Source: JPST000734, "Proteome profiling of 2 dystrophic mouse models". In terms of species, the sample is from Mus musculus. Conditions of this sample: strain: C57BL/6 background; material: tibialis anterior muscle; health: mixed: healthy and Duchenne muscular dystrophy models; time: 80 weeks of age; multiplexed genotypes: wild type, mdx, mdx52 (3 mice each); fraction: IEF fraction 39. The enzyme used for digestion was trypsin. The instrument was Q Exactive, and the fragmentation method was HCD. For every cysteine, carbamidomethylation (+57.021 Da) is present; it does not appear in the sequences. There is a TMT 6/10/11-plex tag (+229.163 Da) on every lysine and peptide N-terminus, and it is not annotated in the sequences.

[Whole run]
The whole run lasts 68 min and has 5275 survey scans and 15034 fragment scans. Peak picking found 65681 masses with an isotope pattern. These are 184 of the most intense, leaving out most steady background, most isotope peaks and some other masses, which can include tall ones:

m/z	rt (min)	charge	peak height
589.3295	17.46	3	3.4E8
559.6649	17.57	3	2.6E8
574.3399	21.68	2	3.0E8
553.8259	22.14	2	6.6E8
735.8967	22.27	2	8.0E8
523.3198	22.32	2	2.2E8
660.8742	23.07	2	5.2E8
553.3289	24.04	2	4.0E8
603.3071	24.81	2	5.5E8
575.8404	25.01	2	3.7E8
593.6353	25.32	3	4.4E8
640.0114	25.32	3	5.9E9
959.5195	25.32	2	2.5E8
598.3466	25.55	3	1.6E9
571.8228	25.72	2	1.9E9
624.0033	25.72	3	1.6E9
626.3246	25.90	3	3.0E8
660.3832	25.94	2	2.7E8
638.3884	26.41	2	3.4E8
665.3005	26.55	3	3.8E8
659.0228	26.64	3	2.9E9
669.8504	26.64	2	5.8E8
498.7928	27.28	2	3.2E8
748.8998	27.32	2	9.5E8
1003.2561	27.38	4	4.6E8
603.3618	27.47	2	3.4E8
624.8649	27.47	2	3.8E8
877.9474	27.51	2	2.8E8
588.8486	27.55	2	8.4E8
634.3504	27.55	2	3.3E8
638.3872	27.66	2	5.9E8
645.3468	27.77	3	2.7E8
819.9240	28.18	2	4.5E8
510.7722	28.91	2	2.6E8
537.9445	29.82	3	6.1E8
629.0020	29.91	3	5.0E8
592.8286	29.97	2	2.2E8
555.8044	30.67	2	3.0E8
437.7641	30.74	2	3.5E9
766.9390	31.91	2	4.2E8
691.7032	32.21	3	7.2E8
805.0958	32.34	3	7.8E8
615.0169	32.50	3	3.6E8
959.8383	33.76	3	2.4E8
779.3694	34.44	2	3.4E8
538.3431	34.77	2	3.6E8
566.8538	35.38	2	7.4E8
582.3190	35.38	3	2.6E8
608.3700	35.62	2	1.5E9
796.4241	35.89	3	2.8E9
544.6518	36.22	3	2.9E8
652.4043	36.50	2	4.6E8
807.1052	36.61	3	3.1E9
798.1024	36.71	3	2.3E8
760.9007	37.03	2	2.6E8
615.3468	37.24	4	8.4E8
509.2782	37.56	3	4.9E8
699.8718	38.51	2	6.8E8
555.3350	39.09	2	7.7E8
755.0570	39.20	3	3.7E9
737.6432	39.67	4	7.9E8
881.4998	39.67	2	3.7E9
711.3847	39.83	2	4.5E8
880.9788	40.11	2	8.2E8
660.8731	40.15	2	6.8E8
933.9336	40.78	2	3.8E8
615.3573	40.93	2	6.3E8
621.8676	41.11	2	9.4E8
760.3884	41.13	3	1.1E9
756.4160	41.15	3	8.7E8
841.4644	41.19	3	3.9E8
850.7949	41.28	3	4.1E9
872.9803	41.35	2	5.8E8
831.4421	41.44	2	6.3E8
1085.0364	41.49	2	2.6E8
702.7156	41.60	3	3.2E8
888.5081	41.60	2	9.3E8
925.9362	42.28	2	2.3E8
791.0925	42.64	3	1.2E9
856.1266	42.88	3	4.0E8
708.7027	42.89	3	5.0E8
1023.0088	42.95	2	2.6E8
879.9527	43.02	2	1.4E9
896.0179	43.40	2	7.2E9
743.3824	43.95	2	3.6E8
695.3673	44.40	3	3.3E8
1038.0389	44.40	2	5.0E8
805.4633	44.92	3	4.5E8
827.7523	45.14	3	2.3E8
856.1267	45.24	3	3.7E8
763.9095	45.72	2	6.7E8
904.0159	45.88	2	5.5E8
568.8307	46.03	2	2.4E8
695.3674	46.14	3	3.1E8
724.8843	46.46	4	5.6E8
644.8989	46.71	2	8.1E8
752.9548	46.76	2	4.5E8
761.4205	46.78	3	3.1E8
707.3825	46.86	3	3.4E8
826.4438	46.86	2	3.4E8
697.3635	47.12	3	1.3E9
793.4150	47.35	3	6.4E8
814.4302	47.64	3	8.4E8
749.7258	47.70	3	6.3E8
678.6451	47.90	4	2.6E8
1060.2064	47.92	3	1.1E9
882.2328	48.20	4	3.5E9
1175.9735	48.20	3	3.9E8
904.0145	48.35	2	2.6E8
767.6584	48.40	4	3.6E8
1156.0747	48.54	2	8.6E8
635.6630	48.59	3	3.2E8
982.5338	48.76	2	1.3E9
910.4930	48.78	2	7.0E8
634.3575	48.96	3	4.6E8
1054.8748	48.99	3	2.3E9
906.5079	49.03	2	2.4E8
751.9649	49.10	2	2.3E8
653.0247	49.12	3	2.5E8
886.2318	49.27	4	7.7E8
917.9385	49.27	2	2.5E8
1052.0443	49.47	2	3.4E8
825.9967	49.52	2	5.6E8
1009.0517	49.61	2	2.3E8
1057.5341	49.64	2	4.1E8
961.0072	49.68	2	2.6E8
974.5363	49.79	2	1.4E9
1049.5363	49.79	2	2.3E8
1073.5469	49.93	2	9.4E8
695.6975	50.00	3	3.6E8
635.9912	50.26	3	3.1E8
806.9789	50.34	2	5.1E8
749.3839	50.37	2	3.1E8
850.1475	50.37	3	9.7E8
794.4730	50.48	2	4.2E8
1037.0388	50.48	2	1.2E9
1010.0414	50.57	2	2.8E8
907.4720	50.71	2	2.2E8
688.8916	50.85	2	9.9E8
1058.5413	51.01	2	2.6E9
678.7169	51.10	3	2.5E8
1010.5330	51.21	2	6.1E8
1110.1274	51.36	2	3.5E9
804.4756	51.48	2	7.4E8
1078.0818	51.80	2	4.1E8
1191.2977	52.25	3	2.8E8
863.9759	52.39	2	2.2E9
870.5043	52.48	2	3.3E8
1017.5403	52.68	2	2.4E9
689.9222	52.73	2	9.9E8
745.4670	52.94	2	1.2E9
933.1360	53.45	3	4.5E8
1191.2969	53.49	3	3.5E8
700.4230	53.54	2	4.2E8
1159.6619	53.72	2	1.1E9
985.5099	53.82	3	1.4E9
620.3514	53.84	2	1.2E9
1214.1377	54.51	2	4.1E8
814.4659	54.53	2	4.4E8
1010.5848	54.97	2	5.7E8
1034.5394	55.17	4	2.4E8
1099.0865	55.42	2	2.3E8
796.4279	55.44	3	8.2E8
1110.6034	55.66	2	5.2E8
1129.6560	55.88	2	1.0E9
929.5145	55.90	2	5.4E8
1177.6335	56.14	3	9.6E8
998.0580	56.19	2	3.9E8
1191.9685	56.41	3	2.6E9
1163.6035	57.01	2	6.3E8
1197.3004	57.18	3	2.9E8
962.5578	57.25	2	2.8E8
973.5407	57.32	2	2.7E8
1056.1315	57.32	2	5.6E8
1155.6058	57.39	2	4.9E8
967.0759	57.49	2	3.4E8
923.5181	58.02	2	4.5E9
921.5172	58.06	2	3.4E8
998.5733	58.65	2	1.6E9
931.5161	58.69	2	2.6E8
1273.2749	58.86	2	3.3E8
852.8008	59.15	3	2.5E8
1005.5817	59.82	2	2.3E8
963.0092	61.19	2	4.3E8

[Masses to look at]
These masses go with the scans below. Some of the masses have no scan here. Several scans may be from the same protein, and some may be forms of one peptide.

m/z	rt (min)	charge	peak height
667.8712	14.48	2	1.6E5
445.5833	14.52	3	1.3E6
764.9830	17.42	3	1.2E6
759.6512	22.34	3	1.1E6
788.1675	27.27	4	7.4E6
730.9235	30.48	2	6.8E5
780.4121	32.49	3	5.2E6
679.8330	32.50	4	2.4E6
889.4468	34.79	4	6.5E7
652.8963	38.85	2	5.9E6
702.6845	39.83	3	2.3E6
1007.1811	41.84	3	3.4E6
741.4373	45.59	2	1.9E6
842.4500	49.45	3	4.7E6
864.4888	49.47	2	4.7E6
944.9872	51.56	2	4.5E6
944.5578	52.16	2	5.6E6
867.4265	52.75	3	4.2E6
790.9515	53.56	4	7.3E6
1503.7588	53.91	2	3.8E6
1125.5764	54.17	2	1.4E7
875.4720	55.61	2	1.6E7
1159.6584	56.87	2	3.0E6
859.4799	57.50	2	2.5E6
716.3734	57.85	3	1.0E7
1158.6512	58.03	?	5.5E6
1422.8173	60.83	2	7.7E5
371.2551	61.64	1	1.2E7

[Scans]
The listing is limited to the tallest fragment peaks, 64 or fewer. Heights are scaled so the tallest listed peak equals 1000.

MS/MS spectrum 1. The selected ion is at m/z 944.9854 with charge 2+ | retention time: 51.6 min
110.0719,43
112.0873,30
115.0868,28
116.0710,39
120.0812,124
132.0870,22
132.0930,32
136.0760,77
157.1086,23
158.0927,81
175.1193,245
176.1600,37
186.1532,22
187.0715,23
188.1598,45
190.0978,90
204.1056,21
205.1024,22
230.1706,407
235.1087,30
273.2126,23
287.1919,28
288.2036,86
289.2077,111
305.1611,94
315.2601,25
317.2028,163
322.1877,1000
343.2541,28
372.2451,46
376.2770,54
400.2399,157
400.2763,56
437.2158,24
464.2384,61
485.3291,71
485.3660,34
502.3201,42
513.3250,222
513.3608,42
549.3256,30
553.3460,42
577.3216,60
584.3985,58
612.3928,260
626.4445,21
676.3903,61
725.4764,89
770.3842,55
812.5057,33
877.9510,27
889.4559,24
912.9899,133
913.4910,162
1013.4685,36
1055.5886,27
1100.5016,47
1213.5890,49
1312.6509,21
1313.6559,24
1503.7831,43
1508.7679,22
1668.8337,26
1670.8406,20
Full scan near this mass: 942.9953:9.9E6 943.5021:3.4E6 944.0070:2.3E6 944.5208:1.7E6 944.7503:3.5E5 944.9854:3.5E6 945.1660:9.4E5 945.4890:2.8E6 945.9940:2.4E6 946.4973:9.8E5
Candidate: SM(ox)LVISGGEGYIDFR
P(correct): 99%
Fragment assignments: 112.0873 [imm. R-17]; 120.0812 [imm. F]; 136.0760 [imm. Y]; 157.1086 [y1-18]; 158.0927 [y1-17]; 175.1193 [y1]; 187.0715 [GE internal]; 230.1706 [intact tag]; 289.2077 [a1]; 305.1611 [y2-17]; 317.2028 [b1]; 322.1877 [y2]; 400.2399 [b2-64]; 437.2158 [y3]; 464.2384 [b2]; 513.3250 [b3-64]; 549.3256 [a3]; 577.3216 [b3]; 612.3928 [b4-64]; 676.3903 [b4]; 725.4764 [b5-64]; 770.3842 [y6]; 812.5057 [b6-64]; 912.9899 [p-64(2+)]; 913.4910 [p-64(2+) iso1]; 1013.4685 [y9]; 1055.5886 [b9-64]; 1100.5016 [y10]; 1213.5890 [y11]; 1312.6509 [y12]; 1313.6559 [y12 iso1]; 1503.7831 [b13-64]; 1508.7679 [y14-64]

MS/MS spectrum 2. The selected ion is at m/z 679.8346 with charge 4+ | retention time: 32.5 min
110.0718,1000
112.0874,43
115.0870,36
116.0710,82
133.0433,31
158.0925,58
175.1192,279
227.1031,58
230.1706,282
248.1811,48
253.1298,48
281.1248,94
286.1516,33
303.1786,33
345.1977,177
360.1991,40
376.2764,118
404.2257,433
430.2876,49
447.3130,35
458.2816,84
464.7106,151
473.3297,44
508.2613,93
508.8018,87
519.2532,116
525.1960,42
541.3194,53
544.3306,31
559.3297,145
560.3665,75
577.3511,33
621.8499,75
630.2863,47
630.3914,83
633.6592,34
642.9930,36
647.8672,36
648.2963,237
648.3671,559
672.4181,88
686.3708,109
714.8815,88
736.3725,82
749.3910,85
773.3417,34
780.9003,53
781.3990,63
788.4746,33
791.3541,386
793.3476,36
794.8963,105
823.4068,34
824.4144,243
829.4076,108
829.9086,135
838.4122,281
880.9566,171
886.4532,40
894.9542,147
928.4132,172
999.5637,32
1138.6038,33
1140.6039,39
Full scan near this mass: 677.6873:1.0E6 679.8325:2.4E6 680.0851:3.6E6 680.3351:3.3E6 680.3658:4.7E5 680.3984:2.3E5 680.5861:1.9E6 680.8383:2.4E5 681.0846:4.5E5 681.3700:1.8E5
Candidate: DLTLSTRPEEGCSLHE(me)EDTQR
P(correct): 90%
Fragment assignments: 110.0718 [imm. H]; 112.0874 [imm. R-17]; 133.0433 [imm. C(cam)]; 158.0925 [y1-17]; 175.1192 [y1]; 227.1031 [PE internal]; 230.1706 [intact tag]; 253.1298 [HE(me)-28 internal]; 281.1248 [HE(me) internal]; 286.1516 [y2-17]; 303.1786 [y2]; 345.1977 [b1]; 404.2257 [y3]; 430.2876 [a2]; 458.2816 [b2]; 464.7106 [y7(2+)]; 508.8018 [b7(2+)]; 519.2532 [y4]; 525.1960 [HE(me)ED internal]; 541.3194 [b3-18]; 559.3297 [b3]; 621.8499 [b9(2+)]; 630.2863 [y5-18]; 648.2963 [y5]; 672.4181 [b4]; 686.3708 [b10(2+)]; 714.8815 [b11(2+)]; 773.3417 [y6-18]; 791.3541 [y6]; 794.8963 [b12(2+)]; 829.4076 [b13-18(2+)]; 829.9086 [b13-18(2+) iso1]; 838.4122 [b13(2+)]; 894.9542 [b14(2+)]; 928.4132 [y7]; 999.5637 [b7-17]

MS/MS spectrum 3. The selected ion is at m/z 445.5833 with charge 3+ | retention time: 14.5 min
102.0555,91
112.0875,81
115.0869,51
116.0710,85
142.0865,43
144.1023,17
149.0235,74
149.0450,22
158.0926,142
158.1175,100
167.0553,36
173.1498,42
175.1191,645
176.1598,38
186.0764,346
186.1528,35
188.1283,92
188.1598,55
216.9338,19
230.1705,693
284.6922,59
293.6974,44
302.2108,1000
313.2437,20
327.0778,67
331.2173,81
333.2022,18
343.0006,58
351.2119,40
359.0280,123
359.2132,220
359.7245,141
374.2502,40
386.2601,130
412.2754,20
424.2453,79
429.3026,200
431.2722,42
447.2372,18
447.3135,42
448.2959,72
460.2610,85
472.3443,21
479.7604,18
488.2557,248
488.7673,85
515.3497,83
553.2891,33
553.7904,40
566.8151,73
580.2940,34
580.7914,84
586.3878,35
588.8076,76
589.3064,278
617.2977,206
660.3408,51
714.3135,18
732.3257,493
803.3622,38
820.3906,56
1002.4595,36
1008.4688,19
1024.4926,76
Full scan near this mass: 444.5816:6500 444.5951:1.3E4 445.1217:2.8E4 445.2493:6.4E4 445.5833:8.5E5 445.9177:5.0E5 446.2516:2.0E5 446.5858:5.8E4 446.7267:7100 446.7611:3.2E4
Candidate: EEEDAKR
P(correct): 99%
Fragment assignments: 102.0555 [imm. E]; 112.0875 [imm. R-17]; 158.0926 [y1-17]; 175.1191 [y1]; 230.1705 [intact tag]; 293.6974 [y3-17(2+)]; 302.2108 [y3(2+)]; 331.2173 [a1]; 351.2119 [y4-17(2+)]; 359.2132 [b1]; 359.7245 [y4(2+)]; 424.2453 [y5(2+)]; 429.3026 [AK internal]; 460.2610 [a2]; 479.7604 [y6-18(2+)]; 488.2557 [b2]; 488.7673 [y6(2+)]; 515.3497 [y2-17]; 586.3878 [y3-17]; 589.3064 [a3]; 617.2977 [b3]; 714.3135 [b4-18]; 732.3257 [b4]; 803.3622 [b5]

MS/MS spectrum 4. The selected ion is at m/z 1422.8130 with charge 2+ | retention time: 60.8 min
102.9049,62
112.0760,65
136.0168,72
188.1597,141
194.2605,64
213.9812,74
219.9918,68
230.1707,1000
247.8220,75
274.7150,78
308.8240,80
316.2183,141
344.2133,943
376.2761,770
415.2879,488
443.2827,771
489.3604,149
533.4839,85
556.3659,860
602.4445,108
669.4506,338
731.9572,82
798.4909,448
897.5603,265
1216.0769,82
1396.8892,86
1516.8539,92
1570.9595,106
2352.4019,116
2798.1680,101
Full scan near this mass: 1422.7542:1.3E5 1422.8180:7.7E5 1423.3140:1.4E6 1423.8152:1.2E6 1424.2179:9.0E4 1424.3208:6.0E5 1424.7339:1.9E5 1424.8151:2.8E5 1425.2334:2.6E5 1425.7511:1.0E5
Candidate: NVILEVNEAVLTESM(ox)IQNLIK
P(correct): 90%
Fragment assignments: 230.1707 [intact tag]; 316.2183 [a1]; 344.2133 [b1]; 376.2761 [y1]; 415.2879 [a2]; 443.2827 [b2]; 489.3604 [y2]; 556.3659 [b3]; 602.4445 [y3]; 669.4506 [b4]; 798.4909 [b5]; 897.5603 [b6]; 1516.8539 [y11-18]

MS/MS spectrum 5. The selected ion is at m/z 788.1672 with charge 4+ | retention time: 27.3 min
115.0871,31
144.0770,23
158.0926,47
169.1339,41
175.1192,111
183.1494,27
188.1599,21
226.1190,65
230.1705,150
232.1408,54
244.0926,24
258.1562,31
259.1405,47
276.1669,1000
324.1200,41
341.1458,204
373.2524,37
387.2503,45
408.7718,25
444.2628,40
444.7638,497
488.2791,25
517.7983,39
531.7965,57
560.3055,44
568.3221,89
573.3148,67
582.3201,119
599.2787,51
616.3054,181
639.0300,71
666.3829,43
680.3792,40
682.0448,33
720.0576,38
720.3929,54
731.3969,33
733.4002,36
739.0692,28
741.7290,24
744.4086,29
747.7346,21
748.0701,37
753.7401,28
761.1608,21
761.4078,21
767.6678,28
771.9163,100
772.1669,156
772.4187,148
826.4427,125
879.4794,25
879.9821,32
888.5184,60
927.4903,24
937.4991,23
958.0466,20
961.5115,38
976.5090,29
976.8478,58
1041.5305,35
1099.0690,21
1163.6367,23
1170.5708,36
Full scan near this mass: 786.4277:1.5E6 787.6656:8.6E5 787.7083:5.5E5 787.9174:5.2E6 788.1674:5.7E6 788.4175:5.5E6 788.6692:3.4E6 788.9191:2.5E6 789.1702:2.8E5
Candidate: GKEDSSTPVM(ox)KDENTPIPQDTR at M+1
P(correct): 95%
Fragment assignments: 158.0926 [y1-17]; 175.1192 [y1]; 226.1190 [PQ internal]; 230.1705 [intact tag]; 244.0926 [EN internal]; 258.1562 [y2-18]; 259.1405 [y2-17]; 276.1669 [y2]; 341.1458 [PQD internal]; 387.2503 [b3(2+)]; 444.7638 [b4(2+)]; 488.2791 [b5(2+)]; 531.7965 [b6(2+)]; 573.3148 [b7-18(2+)]; 582.3201 [b7(2+)]; 599.2787 [y5-17]; 616.3054 [y5]; 680.3792 [b9(2+)]; 771.9163 [p-64(4+)]; 772.1669 [p-64(4+) iso1]; 772.4187 [p-64(4+) iso2]; 826.4427 [y7]; 888.5184 [b4]; 927.4903 [y8]; 1041.5305 [y9]; 1163.6367 [b7]; 1170.5708 [y10]

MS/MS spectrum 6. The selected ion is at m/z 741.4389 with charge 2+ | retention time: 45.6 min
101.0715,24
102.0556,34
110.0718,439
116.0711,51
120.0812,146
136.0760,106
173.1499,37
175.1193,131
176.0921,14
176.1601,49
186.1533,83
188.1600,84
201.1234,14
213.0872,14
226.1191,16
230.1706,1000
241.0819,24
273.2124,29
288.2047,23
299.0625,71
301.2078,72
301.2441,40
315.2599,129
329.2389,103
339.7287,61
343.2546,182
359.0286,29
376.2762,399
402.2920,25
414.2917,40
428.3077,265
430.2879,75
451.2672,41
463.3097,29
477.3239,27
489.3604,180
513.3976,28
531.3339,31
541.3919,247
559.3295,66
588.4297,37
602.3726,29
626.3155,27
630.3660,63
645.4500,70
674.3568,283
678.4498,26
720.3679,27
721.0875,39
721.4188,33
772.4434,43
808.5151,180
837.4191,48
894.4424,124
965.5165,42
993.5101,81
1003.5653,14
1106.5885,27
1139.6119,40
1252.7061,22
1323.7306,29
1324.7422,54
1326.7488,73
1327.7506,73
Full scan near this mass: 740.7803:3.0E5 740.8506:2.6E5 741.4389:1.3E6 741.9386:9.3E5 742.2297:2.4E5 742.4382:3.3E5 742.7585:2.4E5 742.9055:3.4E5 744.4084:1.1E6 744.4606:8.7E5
Candidate: ISERYDIK
P(correct): 60%
Fragment assignments: 102.0556 [imm. E]; 136.0760 [imm. Y]; 230.1706 [intact tag]; 315.2599 [a1]; 343.2546 [b1]; 376.2762 [y1]; 402.2920 [a2]; 430.2879 [b2]; 489.3604 [y2]; 531.3339 [a3]; 559.3295 [b3]

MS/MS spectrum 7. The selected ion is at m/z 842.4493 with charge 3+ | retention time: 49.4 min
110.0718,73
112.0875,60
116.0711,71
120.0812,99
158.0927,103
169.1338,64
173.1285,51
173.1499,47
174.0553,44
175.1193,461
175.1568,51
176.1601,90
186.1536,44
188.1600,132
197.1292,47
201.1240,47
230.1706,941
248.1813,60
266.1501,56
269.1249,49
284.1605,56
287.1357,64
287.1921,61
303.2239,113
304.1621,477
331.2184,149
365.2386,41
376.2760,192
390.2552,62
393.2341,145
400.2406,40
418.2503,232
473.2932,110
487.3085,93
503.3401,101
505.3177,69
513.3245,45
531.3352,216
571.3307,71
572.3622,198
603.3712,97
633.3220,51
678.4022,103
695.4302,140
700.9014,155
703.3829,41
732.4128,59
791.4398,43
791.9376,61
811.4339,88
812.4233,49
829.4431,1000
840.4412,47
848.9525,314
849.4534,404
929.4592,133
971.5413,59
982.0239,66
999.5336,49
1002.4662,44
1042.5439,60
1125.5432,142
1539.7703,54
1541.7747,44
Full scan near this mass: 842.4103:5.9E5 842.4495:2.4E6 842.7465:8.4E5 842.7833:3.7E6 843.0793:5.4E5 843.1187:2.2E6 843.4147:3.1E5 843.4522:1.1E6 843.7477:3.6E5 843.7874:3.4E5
Candidate: TSIFW(diox)NDVKDPVSIEER
P(correct): 85%
Fragment assignments: 112.0875 [imm. R-17]; 120.0812 [imm. F]; 158.0927 [y1-17]; 169.1338 [PV-28 internal]; 173.1285 [SI-28 internal]; 175.1193 [y1]; 197.1292 [PV internal]; 201.1240 [SI internal]; 230.1706 [intact tag]; 266.1501 [PVS-18 internal]; 284.1605 [PVS internal]; 287.1357 [y2-17]; 303.2239 [a1]; 304.1621 [y2]; 331.2184 [b1]; 390.2552 [a2]; 400.2406 [b2-18]; 418.2503 [b2]; 473.2932 [KD internal]; 503.3401 [a3]; 513.3245 [b3-18]; 531.3352 [b3]; 572.3622 [DVK internal]; 633.3220 [y5]; 678.4022 [b4]; 700.9014 [y10(2+)]; 791.4398 [b9(2+)]; 791.9376 [b9(2+) iso1]; 811.4339 [y7-18]; 812.4233 [y7-17]; 829.4431 [y7]; 840.4412 [b10-17(2+)]; 848.9525 [b10(2+)]; 849.4534 [b10(2+) iso1]; 982.0239 [b13-17(2+)]; 1125.5432 [b7]

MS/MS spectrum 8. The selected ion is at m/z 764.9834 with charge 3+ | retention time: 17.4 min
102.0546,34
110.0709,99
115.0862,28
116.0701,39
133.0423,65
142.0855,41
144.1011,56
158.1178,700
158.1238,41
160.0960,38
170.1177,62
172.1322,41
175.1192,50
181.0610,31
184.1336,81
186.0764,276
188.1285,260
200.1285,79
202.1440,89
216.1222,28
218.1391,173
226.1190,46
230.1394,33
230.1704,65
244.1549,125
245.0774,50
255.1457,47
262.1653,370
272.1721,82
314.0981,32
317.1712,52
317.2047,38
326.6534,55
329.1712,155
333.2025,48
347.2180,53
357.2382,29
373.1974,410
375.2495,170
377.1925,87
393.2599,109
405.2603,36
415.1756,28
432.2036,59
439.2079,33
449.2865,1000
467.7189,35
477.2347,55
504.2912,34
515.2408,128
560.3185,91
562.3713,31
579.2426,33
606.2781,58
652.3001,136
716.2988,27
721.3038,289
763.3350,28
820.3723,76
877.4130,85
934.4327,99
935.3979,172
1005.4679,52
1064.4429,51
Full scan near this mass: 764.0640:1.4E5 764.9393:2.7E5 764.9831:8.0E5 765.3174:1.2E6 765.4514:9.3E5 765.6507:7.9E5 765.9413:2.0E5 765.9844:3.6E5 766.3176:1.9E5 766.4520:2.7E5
Candidate: SCEDVDECAGPQHM(ox)CPR
P(correct): 99%
Fragment assignments: 102.0546 [imm. E]; 110.0709 [imm. H]; 133.0423 [imm. C(cam)]; 175.1192 [y1]; 230.1704 [intact tag]; 255.1457 [y2-17]; 272.1721 [y2]; 317.2047 [b1]; 415.1756 [y3-17]; 432.2036 [y3]; 477.2347 [b2]; 515.2408 [y4-64]; 579.2426 [y4]; 606.2781 [b3]; 652.3001 [y5-64]; 716.2988 [y5]; 721.3038 [b4]; 820.3723 [b5]; 877.4130 [y7-64]; 934.4327 [y8-64]; 935.3979 [b6]; 1005.4679 [y9-64]; 1064.4429 [b7]

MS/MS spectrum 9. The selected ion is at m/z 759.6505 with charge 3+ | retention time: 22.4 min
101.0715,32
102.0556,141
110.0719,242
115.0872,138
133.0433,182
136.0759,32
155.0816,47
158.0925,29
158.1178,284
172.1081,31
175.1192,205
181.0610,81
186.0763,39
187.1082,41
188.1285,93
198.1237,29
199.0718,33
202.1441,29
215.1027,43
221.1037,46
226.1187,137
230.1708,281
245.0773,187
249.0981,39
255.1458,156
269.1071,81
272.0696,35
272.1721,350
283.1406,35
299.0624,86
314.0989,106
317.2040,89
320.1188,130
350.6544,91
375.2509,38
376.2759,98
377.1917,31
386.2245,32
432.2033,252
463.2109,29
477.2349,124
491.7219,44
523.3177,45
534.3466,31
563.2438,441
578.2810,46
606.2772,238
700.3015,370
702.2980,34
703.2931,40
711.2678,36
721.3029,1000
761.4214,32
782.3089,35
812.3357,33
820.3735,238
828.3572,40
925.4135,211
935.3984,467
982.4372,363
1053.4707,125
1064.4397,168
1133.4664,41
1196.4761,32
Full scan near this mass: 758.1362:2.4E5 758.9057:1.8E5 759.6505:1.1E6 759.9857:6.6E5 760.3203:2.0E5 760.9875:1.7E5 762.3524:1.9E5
Against scan 8, the neutral mass is about 16.00 Da lighter. The peaks in common include scan 8's b3, b4, b5, b6, b7, y1, y2 and y3. Shifted by that mass: that scan's y4 to 563.2438, y5 to 700.3015.
Candidate: SCEDVDECAGPQHMCPR
P(correct): 99%
Fragment assignments: 101.0715 [imm. Q]; 102.0556 [imm. E]; 110.0719 [imm. H]; 133.0433 [imm. C(cam)]; 155.0816 [GP internal]; 158.0925 [y1-17]; 175.1192 [y1]; 187.1082 [DV-28 internal]; 198.1237 [PQ-28 internal]; 215.1027 [DV internal]; 226.1187 [PQ internal]; 230.1708 [intact tag]; 245.0773 [ED internal]; 255.1458 [y2-17]; 269.1071 [HM internal]; 272.1721 [y2]; 283.1406 [GPQ internal]; 317.2040 [b1]; 350.6544 [y5(2+)]; 432.2033 [y3]; 463.2109 [y7(2+)]; 477.2349 [b2]; 491.7219 [y8(2+)]; 563.2438 [y4]; 578.2810 [a3]; 606.2772 [b3]; 700.3015 [y5]; 703.2931 [b4-18]; 721.3029 [b4]; 820.3735 [b5]; 828.3572 [y6]; 925.4135 [y7]; 935.3984 [b6]; 982.4372 [y8]; 1053.4707 [y9]; 1064.4397 [b7]; 1196.4761 [y10-17]

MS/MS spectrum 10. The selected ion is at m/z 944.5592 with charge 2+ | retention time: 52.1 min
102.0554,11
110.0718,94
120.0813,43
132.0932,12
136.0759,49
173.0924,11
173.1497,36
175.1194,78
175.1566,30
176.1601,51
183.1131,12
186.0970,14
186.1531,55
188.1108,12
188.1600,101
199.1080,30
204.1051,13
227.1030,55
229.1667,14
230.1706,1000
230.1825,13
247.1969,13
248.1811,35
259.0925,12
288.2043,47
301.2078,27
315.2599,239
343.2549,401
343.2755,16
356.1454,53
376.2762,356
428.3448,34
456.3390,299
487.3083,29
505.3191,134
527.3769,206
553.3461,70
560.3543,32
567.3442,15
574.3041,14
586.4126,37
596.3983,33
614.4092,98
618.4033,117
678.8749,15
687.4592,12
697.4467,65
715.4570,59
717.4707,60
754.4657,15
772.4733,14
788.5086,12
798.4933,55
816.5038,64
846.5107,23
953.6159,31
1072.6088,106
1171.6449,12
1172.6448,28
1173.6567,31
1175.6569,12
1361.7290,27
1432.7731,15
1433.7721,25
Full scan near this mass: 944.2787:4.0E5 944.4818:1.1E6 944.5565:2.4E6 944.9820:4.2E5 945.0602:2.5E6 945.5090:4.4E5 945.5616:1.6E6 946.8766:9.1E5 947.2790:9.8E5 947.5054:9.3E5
Candidate: LLASTTPEEVLEK
P(correct): 99%
Fragment assignments: 102.0554 [imm. E]; 199.1080 [TP internal]; 227.1030 [PE internal]; 230.1706 [intact tag]; 259.0925 [EE internal]; 315.2599 [a1]; 343.2549 [b1]; 356.1454 [PEE internal]; 376.2762 [y1]; 428.3448 [a2]; 456.3390 [b2]; 487.3083 [y2-18]; 505.3191 [y2]; 527.3769 [b3]; 586.4126 [a4]; 596.3983 [b4-18]; 614.4092 [b4]; 618.4033 [y3]; 687.4592 [a5]; 697.4467 [b5-18]; 715.4570 [b5]; 717.4707 [y4]; 788.5086 [a6]; 798.4933 [b6-18]; 816.5038 [b6]; 846.5107 [y5]; 1072.6088 [y7]; 1171.6449 [b9]; 1173.6567 [y8]; 1361.7290 [y10]; 1432.7731 [y11]; 1433.7721 [y11 iso1]

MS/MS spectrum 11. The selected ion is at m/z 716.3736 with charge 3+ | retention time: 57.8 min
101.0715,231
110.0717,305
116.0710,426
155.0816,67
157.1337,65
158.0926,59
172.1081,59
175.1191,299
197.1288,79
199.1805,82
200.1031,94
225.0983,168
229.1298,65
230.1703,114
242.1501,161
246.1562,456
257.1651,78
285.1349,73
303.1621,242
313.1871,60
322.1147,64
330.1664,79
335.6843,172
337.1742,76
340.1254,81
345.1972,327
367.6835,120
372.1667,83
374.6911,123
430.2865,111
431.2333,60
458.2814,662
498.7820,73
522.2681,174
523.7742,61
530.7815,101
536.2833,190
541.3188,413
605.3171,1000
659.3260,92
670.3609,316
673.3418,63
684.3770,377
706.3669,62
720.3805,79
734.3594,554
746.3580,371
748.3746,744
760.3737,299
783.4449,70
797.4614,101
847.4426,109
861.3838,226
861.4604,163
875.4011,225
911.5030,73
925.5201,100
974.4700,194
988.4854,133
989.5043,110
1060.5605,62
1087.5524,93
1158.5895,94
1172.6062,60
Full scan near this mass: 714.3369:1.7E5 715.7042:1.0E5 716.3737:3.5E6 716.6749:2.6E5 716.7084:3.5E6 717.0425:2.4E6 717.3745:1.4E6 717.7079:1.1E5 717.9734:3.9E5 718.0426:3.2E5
Candidate: none found

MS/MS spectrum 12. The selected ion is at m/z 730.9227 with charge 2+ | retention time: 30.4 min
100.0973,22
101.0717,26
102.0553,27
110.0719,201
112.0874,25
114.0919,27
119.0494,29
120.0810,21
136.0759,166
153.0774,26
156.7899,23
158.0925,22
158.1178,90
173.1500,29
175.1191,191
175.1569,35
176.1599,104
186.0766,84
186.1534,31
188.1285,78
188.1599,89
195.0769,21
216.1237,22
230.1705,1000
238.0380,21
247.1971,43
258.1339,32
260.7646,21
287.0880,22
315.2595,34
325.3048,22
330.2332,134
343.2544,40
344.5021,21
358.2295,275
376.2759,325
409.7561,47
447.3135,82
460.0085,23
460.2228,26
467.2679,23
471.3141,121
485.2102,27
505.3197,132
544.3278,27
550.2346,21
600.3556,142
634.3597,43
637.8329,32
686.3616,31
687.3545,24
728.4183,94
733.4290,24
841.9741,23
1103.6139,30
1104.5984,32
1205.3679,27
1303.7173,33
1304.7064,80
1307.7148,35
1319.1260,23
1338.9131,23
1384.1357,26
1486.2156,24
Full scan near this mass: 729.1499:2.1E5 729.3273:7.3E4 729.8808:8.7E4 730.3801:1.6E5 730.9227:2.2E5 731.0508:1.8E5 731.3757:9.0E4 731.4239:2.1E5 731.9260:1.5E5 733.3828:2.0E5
Candidate: QLEQVEEK
P(correct): 95%
Fragment assignments: 101.0717 [imm. Q]; 102.0553 [imm. E]; 230.1705 [intact tag]; 330.2332 [a1]; 358.2295 [b1]; 376.2759 [y1]; 471.3141 [b2]; 505.3197 [y2]; 600.3556 [b3]; 634.3597 [y3]; 728.4183 [b4]; 733.4290 [y4]; 1103.6139 [y7]

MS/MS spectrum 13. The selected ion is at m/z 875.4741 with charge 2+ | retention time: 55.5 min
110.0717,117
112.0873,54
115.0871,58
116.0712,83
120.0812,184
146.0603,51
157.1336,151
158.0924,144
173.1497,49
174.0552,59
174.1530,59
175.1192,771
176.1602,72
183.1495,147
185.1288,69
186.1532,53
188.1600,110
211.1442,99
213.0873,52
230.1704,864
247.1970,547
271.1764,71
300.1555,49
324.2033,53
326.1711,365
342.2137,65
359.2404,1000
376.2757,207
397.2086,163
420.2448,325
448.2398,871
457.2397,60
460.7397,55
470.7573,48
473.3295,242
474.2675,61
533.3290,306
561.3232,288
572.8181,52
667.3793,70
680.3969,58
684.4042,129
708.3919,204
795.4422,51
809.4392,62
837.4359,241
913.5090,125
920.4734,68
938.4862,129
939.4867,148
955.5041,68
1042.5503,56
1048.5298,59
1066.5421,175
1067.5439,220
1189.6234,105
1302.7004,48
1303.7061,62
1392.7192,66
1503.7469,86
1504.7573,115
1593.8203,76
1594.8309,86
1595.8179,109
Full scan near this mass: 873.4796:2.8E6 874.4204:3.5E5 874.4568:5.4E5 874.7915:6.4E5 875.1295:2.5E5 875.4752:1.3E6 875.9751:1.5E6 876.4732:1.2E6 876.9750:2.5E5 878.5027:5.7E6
Candidate: W(diox)IFETQPLDAIR
P(correct): 90%
Fragment assignments: 112.0873 [imm. R-17]; 120.0812 [imm. F]; 157.1336 [AI-28 internal]; 158.0924 [y1-17]; 175.1192 [y1]; 183.1495 [PL-28 internal]; 185.1288 [AI internal]; 211.1442 [PL internal]; 230.1704 [intact tag]; 271.1764 [y2-17]; 300.1555 [LDA internal]; 326.1711 [PLD internal]; 342.2137 [y3-17]; 359.2404 [y3]; 397.2086 [PLDA internal]; 420.2448 [a1]; 448.2398 [b1]; 457.2397 [y4-17]; 474.2675 [y4]; 533.3290 [a2]; 561.3232 [b2]; 667.3793 [y6-17]; 680.3969 [a3]; 684.4042 [y6]; 708.3919 [b3]; 795.4422 [y7-17]; 809.4392 [a4]; 837.4359 [b4]; 913.5090 [y8]; 920.4734 [b5-18]; 938.4862 [b5]; 939.4867 [b5 iso1]; 1042.5503 [y9]; 1048.5298 [b6-18]; 1066.5421 [b6]; 1067.5439 [b6 iso1]; 1189.6234 [y10]; 1302.7004 [y11]; 1303.7061 [y11 iso1]

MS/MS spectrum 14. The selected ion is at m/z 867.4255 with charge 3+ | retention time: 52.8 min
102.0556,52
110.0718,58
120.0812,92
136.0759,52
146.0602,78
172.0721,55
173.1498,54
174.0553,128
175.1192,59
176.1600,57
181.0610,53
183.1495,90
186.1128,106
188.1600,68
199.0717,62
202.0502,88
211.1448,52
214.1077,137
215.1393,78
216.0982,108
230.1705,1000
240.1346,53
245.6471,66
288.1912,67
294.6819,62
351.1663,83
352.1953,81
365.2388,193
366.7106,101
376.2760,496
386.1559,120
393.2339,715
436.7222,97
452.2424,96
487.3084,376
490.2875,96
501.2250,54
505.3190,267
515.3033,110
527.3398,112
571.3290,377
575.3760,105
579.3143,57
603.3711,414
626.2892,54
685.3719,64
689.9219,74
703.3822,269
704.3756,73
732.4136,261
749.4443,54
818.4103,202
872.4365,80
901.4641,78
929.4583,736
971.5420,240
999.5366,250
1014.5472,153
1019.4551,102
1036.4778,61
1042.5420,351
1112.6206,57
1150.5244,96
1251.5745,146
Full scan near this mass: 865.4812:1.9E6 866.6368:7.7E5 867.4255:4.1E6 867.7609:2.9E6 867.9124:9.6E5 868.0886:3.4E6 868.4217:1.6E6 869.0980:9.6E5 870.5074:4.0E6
Candidate: no confident match

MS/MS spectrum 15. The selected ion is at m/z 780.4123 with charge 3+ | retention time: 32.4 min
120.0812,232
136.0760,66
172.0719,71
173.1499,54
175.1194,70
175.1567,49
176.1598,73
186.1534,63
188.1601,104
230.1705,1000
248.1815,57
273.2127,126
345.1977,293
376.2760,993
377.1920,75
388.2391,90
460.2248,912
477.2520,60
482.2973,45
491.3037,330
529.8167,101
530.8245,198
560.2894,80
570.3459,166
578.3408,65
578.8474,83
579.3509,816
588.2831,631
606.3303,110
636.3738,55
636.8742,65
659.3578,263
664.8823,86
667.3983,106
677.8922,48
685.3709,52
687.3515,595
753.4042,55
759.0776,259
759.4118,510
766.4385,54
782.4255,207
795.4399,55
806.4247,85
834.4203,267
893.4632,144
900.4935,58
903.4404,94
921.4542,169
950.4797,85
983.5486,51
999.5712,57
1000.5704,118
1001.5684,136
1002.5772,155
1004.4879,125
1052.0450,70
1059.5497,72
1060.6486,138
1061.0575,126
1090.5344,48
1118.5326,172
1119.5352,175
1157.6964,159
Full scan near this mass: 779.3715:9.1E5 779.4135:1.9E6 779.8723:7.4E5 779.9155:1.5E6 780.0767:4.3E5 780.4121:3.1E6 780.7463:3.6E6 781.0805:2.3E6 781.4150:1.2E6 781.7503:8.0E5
Candidate: DDQVFSM(ox)NPPKDDK
P(correct): 75%
Fragment assignments: 120.0812 [imm. F]; 230.1705 [intact tag]; 345.1977 [b1]; 376.2760 [y1]; 460.2248 [b2]; 482.2973 [y4(2+)]; 491.3037 [y2]; 530.8245 [y5(2+)]; 560.2894 [a3]; 570.3459 [y6-18(2+)]; 579.3509 [y6(2+)]; 588.2831 [b3]; 606.3303 [y3]; 636.3738 [y7(2+)]; 636.8742 [y7(2+) iso1]; 659.3578 [a4]; 667.3983 [PPKD internal]; 685.3709 [PKDD internal]; 687.3515 [b4]; 753.4042 [y9(2+)]; 759.0776 [p-64(3+)]; 759.4118 [p-64(3+) iso1]; 782.4255 [PPKDD internal]; 806.4247 [a5]; 834.4203 [b5]; 893.4632 [a6]; 903.4404 [b6-18]; 921.4542 [b6]; 1004.4879 [b7-64]; 1060.6486 [y5]; 1118.5326 [b8-64]; 1119.5352 [b8-64 iso1]; 1157.6964 [y6]

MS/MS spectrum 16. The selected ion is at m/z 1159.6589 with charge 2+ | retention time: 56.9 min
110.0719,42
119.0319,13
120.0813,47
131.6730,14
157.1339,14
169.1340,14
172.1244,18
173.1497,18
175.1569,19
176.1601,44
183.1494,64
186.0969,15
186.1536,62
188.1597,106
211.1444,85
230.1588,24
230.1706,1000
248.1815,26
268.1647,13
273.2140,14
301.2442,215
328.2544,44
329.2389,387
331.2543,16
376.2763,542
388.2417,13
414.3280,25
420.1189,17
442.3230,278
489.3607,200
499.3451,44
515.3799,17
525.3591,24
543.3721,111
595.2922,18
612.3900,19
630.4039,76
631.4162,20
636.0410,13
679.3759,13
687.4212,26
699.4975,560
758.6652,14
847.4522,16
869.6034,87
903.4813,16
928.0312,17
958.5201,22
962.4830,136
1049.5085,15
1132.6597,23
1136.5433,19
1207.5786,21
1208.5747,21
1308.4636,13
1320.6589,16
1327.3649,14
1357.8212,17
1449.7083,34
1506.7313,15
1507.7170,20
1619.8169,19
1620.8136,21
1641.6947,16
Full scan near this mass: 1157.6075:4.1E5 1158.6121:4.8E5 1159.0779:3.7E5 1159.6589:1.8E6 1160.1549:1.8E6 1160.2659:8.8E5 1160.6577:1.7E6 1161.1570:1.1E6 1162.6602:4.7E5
Candidate: VLTSGCDSSALEGLPLIK
P(correct): 99%
Fragment assignments: 183.1494 [LP-28 internal]; 211.1444 [LP internal]; 230.1706 [intact tag]; 268.1647 [GLP internal]; 301.2442 [a1]; 329.2389 [b1]; 376.2763 [y1]; 414.3280 [a2]; 420.1189 [SGCD internal]; 442.3230 [b2]; 489.3607 [y2]; 515.3799 [a3]; 525.3591 [b3-18]; 543.3721 [b3]; 612.3900 [b4-18]; 630.4039 [b4]; 687.4212 [b5]; 699.4975 [y4]; 847.4522 [b6]; 869.6034 [y6]; 962.4830 [b7]; 1049.5085 [b8]; 1136.5433 [b9]; 1207.5786 [b10]; 1208.5747 [b10 iso1]; 1320.6589 [b11]; 1449.7083 [b12]; 1506.7313 [b13]; 1619.8169 [b14]; 1620.8136 [b14 iso1]

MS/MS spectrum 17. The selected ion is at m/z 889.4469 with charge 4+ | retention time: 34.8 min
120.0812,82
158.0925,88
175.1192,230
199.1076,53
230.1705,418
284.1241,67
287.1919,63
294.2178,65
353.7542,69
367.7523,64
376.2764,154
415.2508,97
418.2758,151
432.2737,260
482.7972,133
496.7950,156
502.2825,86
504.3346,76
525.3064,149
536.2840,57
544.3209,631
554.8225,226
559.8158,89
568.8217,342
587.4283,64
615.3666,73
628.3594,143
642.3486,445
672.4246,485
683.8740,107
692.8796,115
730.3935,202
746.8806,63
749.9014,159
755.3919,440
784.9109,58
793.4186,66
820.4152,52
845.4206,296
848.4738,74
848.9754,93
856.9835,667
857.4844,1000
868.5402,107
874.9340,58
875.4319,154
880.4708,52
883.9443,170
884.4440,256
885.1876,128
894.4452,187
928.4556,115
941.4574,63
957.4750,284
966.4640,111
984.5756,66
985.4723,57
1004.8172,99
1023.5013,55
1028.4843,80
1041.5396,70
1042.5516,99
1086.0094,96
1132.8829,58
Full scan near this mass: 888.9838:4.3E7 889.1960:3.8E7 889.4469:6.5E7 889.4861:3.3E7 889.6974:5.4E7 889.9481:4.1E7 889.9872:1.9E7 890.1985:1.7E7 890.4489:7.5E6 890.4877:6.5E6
Candidate: KFEEGSFTNSSDQEPEGLRPSGGDVQAAR at M+1
P(correct): 99%
Fragment assignments: 120.0812 [imm. F]; 158.0925 [y1-17]; 175.1192 [y1]; 230.1705 [intact tag]; 284.1241 [PEG internal]; 294.2178 [b1(2+)]; 367.7523 [b2(2+)]; 432.2737 [b3(2+)]; 496.7950 [b4(2+)]; 525.3064 [b5(2+)]; 544.3209 [y5]; 559.8158 [b6-18(2+)]; 568.8217 [b6(2+)]; 587.4283 [b1]; 683.8740 [b8-18(2+)]; 692.8796 [b8(2+)]; 746.8806 [y15-17(2+)]; 749.9014 [b9(2+)]; 755.3919 [y15(2+)]; 784.9109 [b10-17(2+)]; 793.4186 [b10(2+)]; 874.9340 [y17-18(2+)]; 875.4319 [y17-17(2+)]; 883.9443 [y17(2+)]; 884.4440 [y17(2+) iso1]; 894.4452 [b12(2+)]; 941.4574 [y18(2+)]; 957.4750 [y10]; 1028.4843 [y20(2+)]

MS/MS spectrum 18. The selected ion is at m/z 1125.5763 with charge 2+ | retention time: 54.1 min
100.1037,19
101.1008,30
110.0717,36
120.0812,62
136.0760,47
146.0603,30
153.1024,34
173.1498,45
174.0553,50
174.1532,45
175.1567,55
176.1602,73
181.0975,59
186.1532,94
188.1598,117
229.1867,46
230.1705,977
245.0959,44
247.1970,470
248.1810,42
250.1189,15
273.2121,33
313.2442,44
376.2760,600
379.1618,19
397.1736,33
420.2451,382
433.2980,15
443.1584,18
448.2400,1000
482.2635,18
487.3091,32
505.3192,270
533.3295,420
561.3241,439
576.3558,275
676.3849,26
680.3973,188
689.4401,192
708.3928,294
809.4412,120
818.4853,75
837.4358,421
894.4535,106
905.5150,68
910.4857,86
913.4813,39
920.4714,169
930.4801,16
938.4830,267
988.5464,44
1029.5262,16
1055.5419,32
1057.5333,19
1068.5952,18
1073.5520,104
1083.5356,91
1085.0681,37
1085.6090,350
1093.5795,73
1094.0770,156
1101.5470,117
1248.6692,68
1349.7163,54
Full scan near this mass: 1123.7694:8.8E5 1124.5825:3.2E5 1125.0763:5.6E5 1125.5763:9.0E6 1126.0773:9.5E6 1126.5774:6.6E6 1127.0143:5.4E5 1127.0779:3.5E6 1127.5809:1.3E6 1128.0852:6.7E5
Candidate: W(diox)LFETYPM(ox)SELAEK
P(correct): 80%
Lower-ranked matches: W(diox)LFETYP(ox)MSELAEK, 5%
The fragments leave the site open.
Fragment assignments under the best match: 120.0812 [imm. F]; 136.0760 [imm. Y]; 230.1705 [intact tag]; 245.0959 [PM(ox) internal]; 376.2760 [y1]; 420.2451 [a1]; 448.2400 [b1]; 487.3091 [y2-18]; 505.3192 [y2]; 533.3295 [a2]; 561.3241 [b2]; 576.3558 [y3]; 680.3973 [a3]; 689.4401 [y4]; 708.3928 [b3]; 809.4412 [a4]; 818.4853 [y5]; 837.4358 [b4]; 905.5150 [y6]; 910.4857 [a5]; 920.4714 [b5-18]; 938.4830 [b5]; 988.5464 [y7-64]; 1073.5520 [a6]; 1083.5356 [b6-18]; 1085.6090 [y8-64]; 1093.5795 [p-64(2+)]; 1094.0770 [p-64(2+) iso1]; 1101.5470 [b6]; 1248.6692 [y9-64]; 1349.7163 [y10-64]

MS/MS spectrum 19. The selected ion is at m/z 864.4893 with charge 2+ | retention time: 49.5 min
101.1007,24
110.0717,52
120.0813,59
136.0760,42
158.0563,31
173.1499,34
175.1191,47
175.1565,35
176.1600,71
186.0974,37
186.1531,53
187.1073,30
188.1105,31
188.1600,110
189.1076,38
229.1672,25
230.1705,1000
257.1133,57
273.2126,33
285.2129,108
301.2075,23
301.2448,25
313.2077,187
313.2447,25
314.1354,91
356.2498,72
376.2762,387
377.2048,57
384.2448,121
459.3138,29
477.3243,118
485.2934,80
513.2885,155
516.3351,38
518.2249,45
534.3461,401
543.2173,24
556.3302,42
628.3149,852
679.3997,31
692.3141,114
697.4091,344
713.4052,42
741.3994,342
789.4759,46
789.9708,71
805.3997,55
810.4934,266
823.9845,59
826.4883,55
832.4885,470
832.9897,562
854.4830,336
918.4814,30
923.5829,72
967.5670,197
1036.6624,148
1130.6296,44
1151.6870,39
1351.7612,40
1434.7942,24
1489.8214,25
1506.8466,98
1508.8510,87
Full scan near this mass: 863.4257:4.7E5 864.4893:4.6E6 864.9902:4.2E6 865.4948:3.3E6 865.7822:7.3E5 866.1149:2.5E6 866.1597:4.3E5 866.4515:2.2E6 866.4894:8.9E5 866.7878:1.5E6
Candidate: M(ox)AEDLILYGTK
P(correct): 99%
Fragment assignments: 136.0760 [imm. Y]; 230.1705 [intact tag]; 376.2762 [y1]; 377.2048 [b1]; 384.2448 [b2-64]; 459.3138 [y2-18]; 477.3243 [y2]; 513.2885 [b3-64]; 516.3351 [y3-18]; 534.3461 [y3]; 628.3149 [b4-64]; 679.3997 [y4-18]; 692.3141 [b4]; 697.4091 [y4]; 741.3994 [b5-64]; 805.3997 [b5]; 810.4934 [y5]; 832.4885 [p-64(2+)]; 832.9897 [p-64(2+) iso1]; 854.4830 [b6-64]; 918.4814 [b6]; 923.5829 [y6]; 967.5670 [b7-64]; 1036.6624 [y7]; 1130.6296 [b8-64]; 1151.6870 [y8]; 1351.7612 [y10]

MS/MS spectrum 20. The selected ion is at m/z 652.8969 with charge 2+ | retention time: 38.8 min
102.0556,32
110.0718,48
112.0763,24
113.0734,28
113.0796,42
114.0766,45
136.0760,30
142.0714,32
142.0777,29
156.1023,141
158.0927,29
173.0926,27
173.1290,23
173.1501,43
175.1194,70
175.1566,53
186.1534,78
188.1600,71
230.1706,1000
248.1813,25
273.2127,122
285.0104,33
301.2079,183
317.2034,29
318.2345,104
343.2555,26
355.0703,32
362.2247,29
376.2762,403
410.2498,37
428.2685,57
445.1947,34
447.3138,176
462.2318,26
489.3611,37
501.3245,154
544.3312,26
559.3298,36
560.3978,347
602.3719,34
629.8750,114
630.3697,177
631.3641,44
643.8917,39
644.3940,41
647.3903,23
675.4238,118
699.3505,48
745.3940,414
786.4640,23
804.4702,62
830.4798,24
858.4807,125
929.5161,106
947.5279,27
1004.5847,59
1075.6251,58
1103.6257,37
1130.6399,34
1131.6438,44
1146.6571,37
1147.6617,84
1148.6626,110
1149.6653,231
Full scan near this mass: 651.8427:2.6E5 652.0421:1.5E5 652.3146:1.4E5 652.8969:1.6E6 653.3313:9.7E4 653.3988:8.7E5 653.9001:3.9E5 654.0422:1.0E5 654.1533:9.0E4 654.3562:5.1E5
Candidate: SIAEDLAK
P(correct): 99%
Fragment assignments: 102.0556 [imm. E]; 230.1706 [intact tag]; 317.2034 [b1]; 376.2762 [y1]; 447.3138 [y2]; 501.3245 [b3]; 560.3978 [y3]; 602.3719 [a4]; 630.3697 [b4]; 643.8917 [p-18(2+)]; 644.3940 [p-18(2+) iso1]; 675.4238 [y4]; 745.3940 [b5]; 786.4640 [y5-18]; 804.4702 [y5]; 830.4798 [a6]; 858.4807 [b6]; 929.5161 [b7]

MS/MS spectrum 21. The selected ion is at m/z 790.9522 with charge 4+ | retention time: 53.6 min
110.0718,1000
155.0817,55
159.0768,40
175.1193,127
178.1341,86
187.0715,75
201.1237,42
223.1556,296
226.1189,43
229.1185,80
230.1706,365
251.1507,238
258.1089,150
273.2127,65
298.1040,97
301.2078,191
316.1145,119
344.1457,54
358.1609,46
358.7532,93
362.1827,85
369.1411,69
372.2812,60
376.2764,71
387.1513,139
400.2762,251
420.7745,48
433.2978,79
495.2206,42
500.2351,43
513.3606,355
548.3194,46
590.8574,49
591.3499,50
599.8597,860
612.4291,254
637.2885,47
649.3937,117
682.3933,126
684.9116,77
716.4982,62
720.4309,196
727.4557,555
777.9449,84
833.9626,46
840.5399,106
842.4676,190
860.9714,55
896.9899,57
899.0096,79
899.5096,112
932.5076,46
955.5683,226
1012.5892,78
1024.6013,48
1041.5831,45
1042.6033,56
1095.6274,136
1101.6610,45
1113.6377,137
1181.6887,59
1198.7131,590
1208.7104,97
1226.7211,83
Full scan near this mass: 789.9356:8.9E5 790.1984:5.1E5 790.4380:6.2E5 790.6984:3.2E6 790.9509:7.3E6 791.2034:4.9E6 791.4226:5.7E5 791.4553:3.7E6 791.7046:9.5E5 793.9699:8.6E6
Candidate: AVLVDLN(deam)GTLHIEDAAVPGAQEALKR at M+1
P(correct): 90%
Fragment assignments: 110.0718 [imm. H]; 155.0817 [PG internal]; 159.0768 [GT internal]; 175.1193 [y1]; 187.0715 [DA internal]; 201.1237 [DL-28 internal]; 223.1556 [LH-28 internal]; 226.1189 [PGA internal]; 229.1185 [DL internal]; 230.1706 [intact tag]; 251.1507 [LH internal]; 258.1089 [QE internal]; 273.2127 [a1]; 298.1040 [EDA-18 internal]; 301.2078 [b1]; 316.1145 [EDA internal]; 344.1457 [DLN(deam) internal]; 358.1609 [IED internal]; 358.7532 [y4(2+)]; 372.2812 [a2]; 387.1513 [EDAA internal]; 400.2762 [b2]; 495.2206 [HIED internal]; 513.3606 [b3]; 590.8574 [y9-18(2+)]; 591.3499 [y9-17(2+)]; 599.8597 [y9(2+)]; 612.4291 [b4]; 649.3937 [y10(2+)]; 682.3933 [b11(2+)]; 684.9116 [y11(2+)]; 716.4982 [y4]; 720.4309 [y12(2+)]; 727.4557 [b5]; 777.9449 [y13(2+)]; 840.5399 [b6]; 842.4676 [y14(2+)]; 860.9714 [b14(2+)]; 899.0096 [y15(2+)]; 899.5096 [y15(2+) iso1]; 955.5683 [b7]; 1012.5892 [b8]; 1095.6274 [b9-18]; 1101.6610 [y8]; 1113.6377 [b9]; 1181.6887 [y9-17]; 1198.7131 [y9]; 1208.7104 [b10-18]; 1226.7211 [b10]

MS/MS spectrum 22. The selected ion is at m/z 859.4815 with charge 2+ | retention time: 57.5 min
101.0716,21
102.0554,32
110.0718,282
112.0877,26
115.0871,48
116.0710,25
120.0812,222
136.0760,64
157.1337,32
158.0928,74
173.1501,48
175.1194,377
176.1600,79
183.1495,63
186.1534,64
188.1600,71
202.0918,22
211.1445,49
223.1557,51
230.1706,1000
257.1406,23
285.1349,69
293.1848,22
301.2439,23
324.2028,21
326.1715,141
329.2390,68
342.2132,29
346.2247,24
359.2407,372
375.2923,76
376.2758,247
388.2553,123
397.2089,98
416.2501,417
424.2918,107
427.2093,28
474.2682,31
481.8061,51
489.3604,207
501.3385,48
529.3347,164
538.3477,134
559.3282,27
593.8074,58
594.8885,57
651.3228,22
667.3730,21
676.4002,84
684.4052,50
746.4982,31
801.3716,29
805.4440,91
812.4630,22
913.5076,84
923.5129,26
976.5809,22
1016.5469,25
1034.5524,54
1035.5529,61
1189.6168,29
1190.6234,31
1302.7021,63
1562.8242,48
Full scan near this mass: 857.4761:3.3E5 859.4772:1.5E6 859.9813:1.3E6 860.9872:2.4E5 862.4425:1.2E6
Compared with scan 13, the neutral mass is about 31.99 Da lighter. Recurring here: scan 13's y1, y3, y4, y6, y8, y10 and y11. Moved by the same mass: scan 13's b1 to 416.2501, b2 to 529.3347, b3 to 676.4002, b4 to 805.4440, b6 to 1034.5524.
Candidate: WIFETQPLDAIR
P(correct): 99%
Fragment assignments: 101.0716 [imm. Q]; 102.0554 [imm. E]; 112.0877 [imm. R-17]; 120.0812 [imm. F]; 158.0928 [y1-17]; 175.1194 [y1]; 230.1706 [intact tag]; 326.1715 [PLD internal]; 342.2132 [y3-17]; 359.2407 [y3]; 388.2553 [a1]; 397.2089 [PLDA internal]; 416.2501 [b1]; 474.2682 [y4]; 501.3385 [a2]; 529.3347 [b2]; 667.3730 [y6-17]; 676.4002 [b3]; 684.4052 [y6]; 805.4440 [b4]; 812.4630 [y7]; 913.5076 [y8]; 1016.5469 [b6-18]; 1034.5524 [b6]; 1035.5529 [b6 iso1]; 1189.6168 [y10]; 1190.6234 [y10 iso1]; 1302.7021 [y11]

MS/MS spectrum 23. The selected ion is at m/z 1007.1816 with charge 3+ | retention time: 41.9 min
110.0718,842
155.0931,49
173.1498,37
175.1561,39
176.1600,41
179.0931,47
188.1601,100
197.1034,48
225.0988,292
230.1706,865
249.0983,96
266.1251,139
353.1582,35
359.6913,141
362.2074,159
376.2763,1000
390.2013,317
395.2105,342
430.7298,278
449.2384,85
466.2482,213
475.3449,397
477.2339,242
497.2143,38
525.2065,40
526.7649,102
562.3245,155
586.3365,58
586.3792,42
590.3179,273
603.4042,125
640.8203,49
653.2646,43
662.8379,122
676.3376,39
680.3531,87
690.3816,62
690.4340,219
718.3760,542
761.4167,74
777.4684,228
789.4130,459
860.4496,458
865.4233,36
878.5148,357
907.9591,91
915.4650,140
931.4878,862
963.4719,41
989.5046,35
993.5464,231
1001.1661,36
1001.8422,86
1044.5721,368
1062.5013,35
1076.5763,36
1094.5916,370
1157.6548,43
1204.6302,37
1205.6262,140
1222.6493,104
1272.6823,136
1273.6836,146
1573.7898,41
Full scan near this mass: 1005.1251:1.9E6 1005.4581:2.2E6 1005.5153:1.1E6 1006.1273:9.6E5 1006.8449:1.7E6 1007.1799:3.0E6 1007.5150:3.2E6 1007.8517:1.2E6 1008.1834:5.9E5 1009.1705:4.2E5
Candidate: CSLQAAAILDANDSHQTDTSSQVK at M+1
P(correct): 95%
Fragment assignments: 110.0718 [imm. H]; 197.1034 [SH-28 internal]; 225.0988 [SH internal]; 230.1706 [intact tag]; 266.1251 [HQ internal]; 353.1582 [SHQ internal]; 362.2074 [a1]; 376.2763 [y1]; 390.2013 [b1]; 449.2384 [a2]; 475.3449 [y2]; 477.2339 [b2]; 562.3245 [a3]; 586.3792 [y3-17]; 590.3179 [b3]; 603.4042 [y3]; 680.3531 [y10(2+)]; 690.3816 [a4]; 690.4340 [y4]; 718.3760 [b4]; 761.4167 [a5]; 777.4684 [y5]; 789.4130 [b5]; 860.4496 [b6]; 878.5148 [y6]; 931.4878 [b7]; 993.5464 [y7]; 1001.1661 [p-17(3+)]; 1044.5721 [b8]; 1062.5013 [b18-17(2+)]; 1076.5763 [y8-18]; 1094.5916 [y8]; 1157.6548 [b9]; 1204.6302 [y9-18]; 1205.6262 [y9-17]; 1222.6493 [y9]; 1272.6823 [b10]; 1273.6836 [b10 iso1]

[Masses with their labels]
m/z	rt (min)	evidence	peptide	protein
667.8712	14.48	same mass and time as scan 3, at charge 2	EEEDAKR	Tnnt3
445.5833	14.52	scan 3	EEEDAKR	Tnnt3
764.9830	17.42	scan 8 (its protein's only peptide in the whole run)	SCEDVDECAGPQHM(ox)CPR	Fbln7 (rests on one peptide)
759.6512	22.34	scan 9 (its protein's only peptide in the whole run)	SCEDVDECAGPQHMCPR	Fbln7 (rests on one peptide)
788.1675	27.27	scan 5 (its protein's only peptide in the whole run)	GKEDSSTPVM(ox)KDENTPIPQDTR at M+1	Dis3l2 (rests on one peptide)
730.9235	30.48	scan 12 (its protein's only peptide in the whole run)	QLEQVEEK	Mical3 (rests on one peptide)
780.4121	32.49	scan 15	DDQVFSM(ox)NPPKDDK (uncertain)	-
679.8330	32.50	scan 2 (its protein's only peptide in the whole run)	DLTLSTRPEEGCSLHE(me)EDTQR	Tcap (rests on one peptide)
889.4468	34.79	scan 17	KFEEGSFTNSSDQEPEGLRPSGGDVQAAR at M+1	Xirp1
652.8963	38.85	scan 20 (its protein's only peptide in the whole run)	SIAEDLAK	Aknad1 (rests on one peptide)
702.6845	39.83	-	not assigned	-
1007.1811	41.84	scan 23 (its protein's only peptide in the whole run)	CSLQAAAILDANDSHQTDTSSQVK at M+1	Srp68 (rests on one peptide)
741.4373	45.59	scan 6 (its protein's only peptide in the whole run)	ISERYDIK (uncertain)	Pip5kl1, if the peptide is right (rests on one peptide)
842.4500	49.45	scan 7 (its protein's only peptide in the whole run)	TSIFW(diox)NDVKDPVSIEER	Eif3b (rests on one peptide)
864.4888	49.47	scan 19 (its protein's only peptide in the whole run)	M(ox)AEDLILYGTK	Asl (rests on one peptide)
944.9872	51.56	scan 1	SM(ox)LVISGGEGYIDFR	Spag9
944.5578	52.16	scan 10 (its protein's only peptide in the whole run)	LLASTTPEEVLEK	UPF0235 protein C15orf40 homolog (Q9CRC3) (rests on one peptide)
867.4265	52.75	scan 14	not assigned	-
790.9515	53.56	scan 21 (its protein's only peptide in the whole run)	AVLVDLN(deam)GTLHIEDAAVPGAQEALKR at M+1	Hdhd2 (rests on one peptide)
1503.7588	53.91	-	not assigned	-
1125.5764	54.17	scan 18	W(diox)LFETYPM(ox)SELAEK (site uncertain)	Xirp1
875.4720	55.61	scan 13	W(diox)IFETQPLDAIR	Xirp1
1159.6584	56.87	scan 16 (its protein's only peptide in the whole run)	VLTSGCDSSALEGLPLIK	Cutc (rests on one peptide)
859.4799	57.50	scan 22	WIFETQPLDAIR	Xirp1
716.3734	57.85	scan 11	not assigned	-
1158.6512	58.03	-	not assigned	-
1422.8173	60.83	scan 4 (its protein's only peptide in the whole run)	NVILEVNEAVLTESM(ox)IQNLIK	Diaph1 (rests on one peptide)
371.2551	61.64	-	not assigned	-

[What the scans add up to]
- Scans 13, 17, 18 and 22: 3 peptides of Xin actin-binding repeat-containing protein 1 (Xirp1, O70373). These scans cover residues 129-157, 309-320 and 600-613 of its 1129 residues.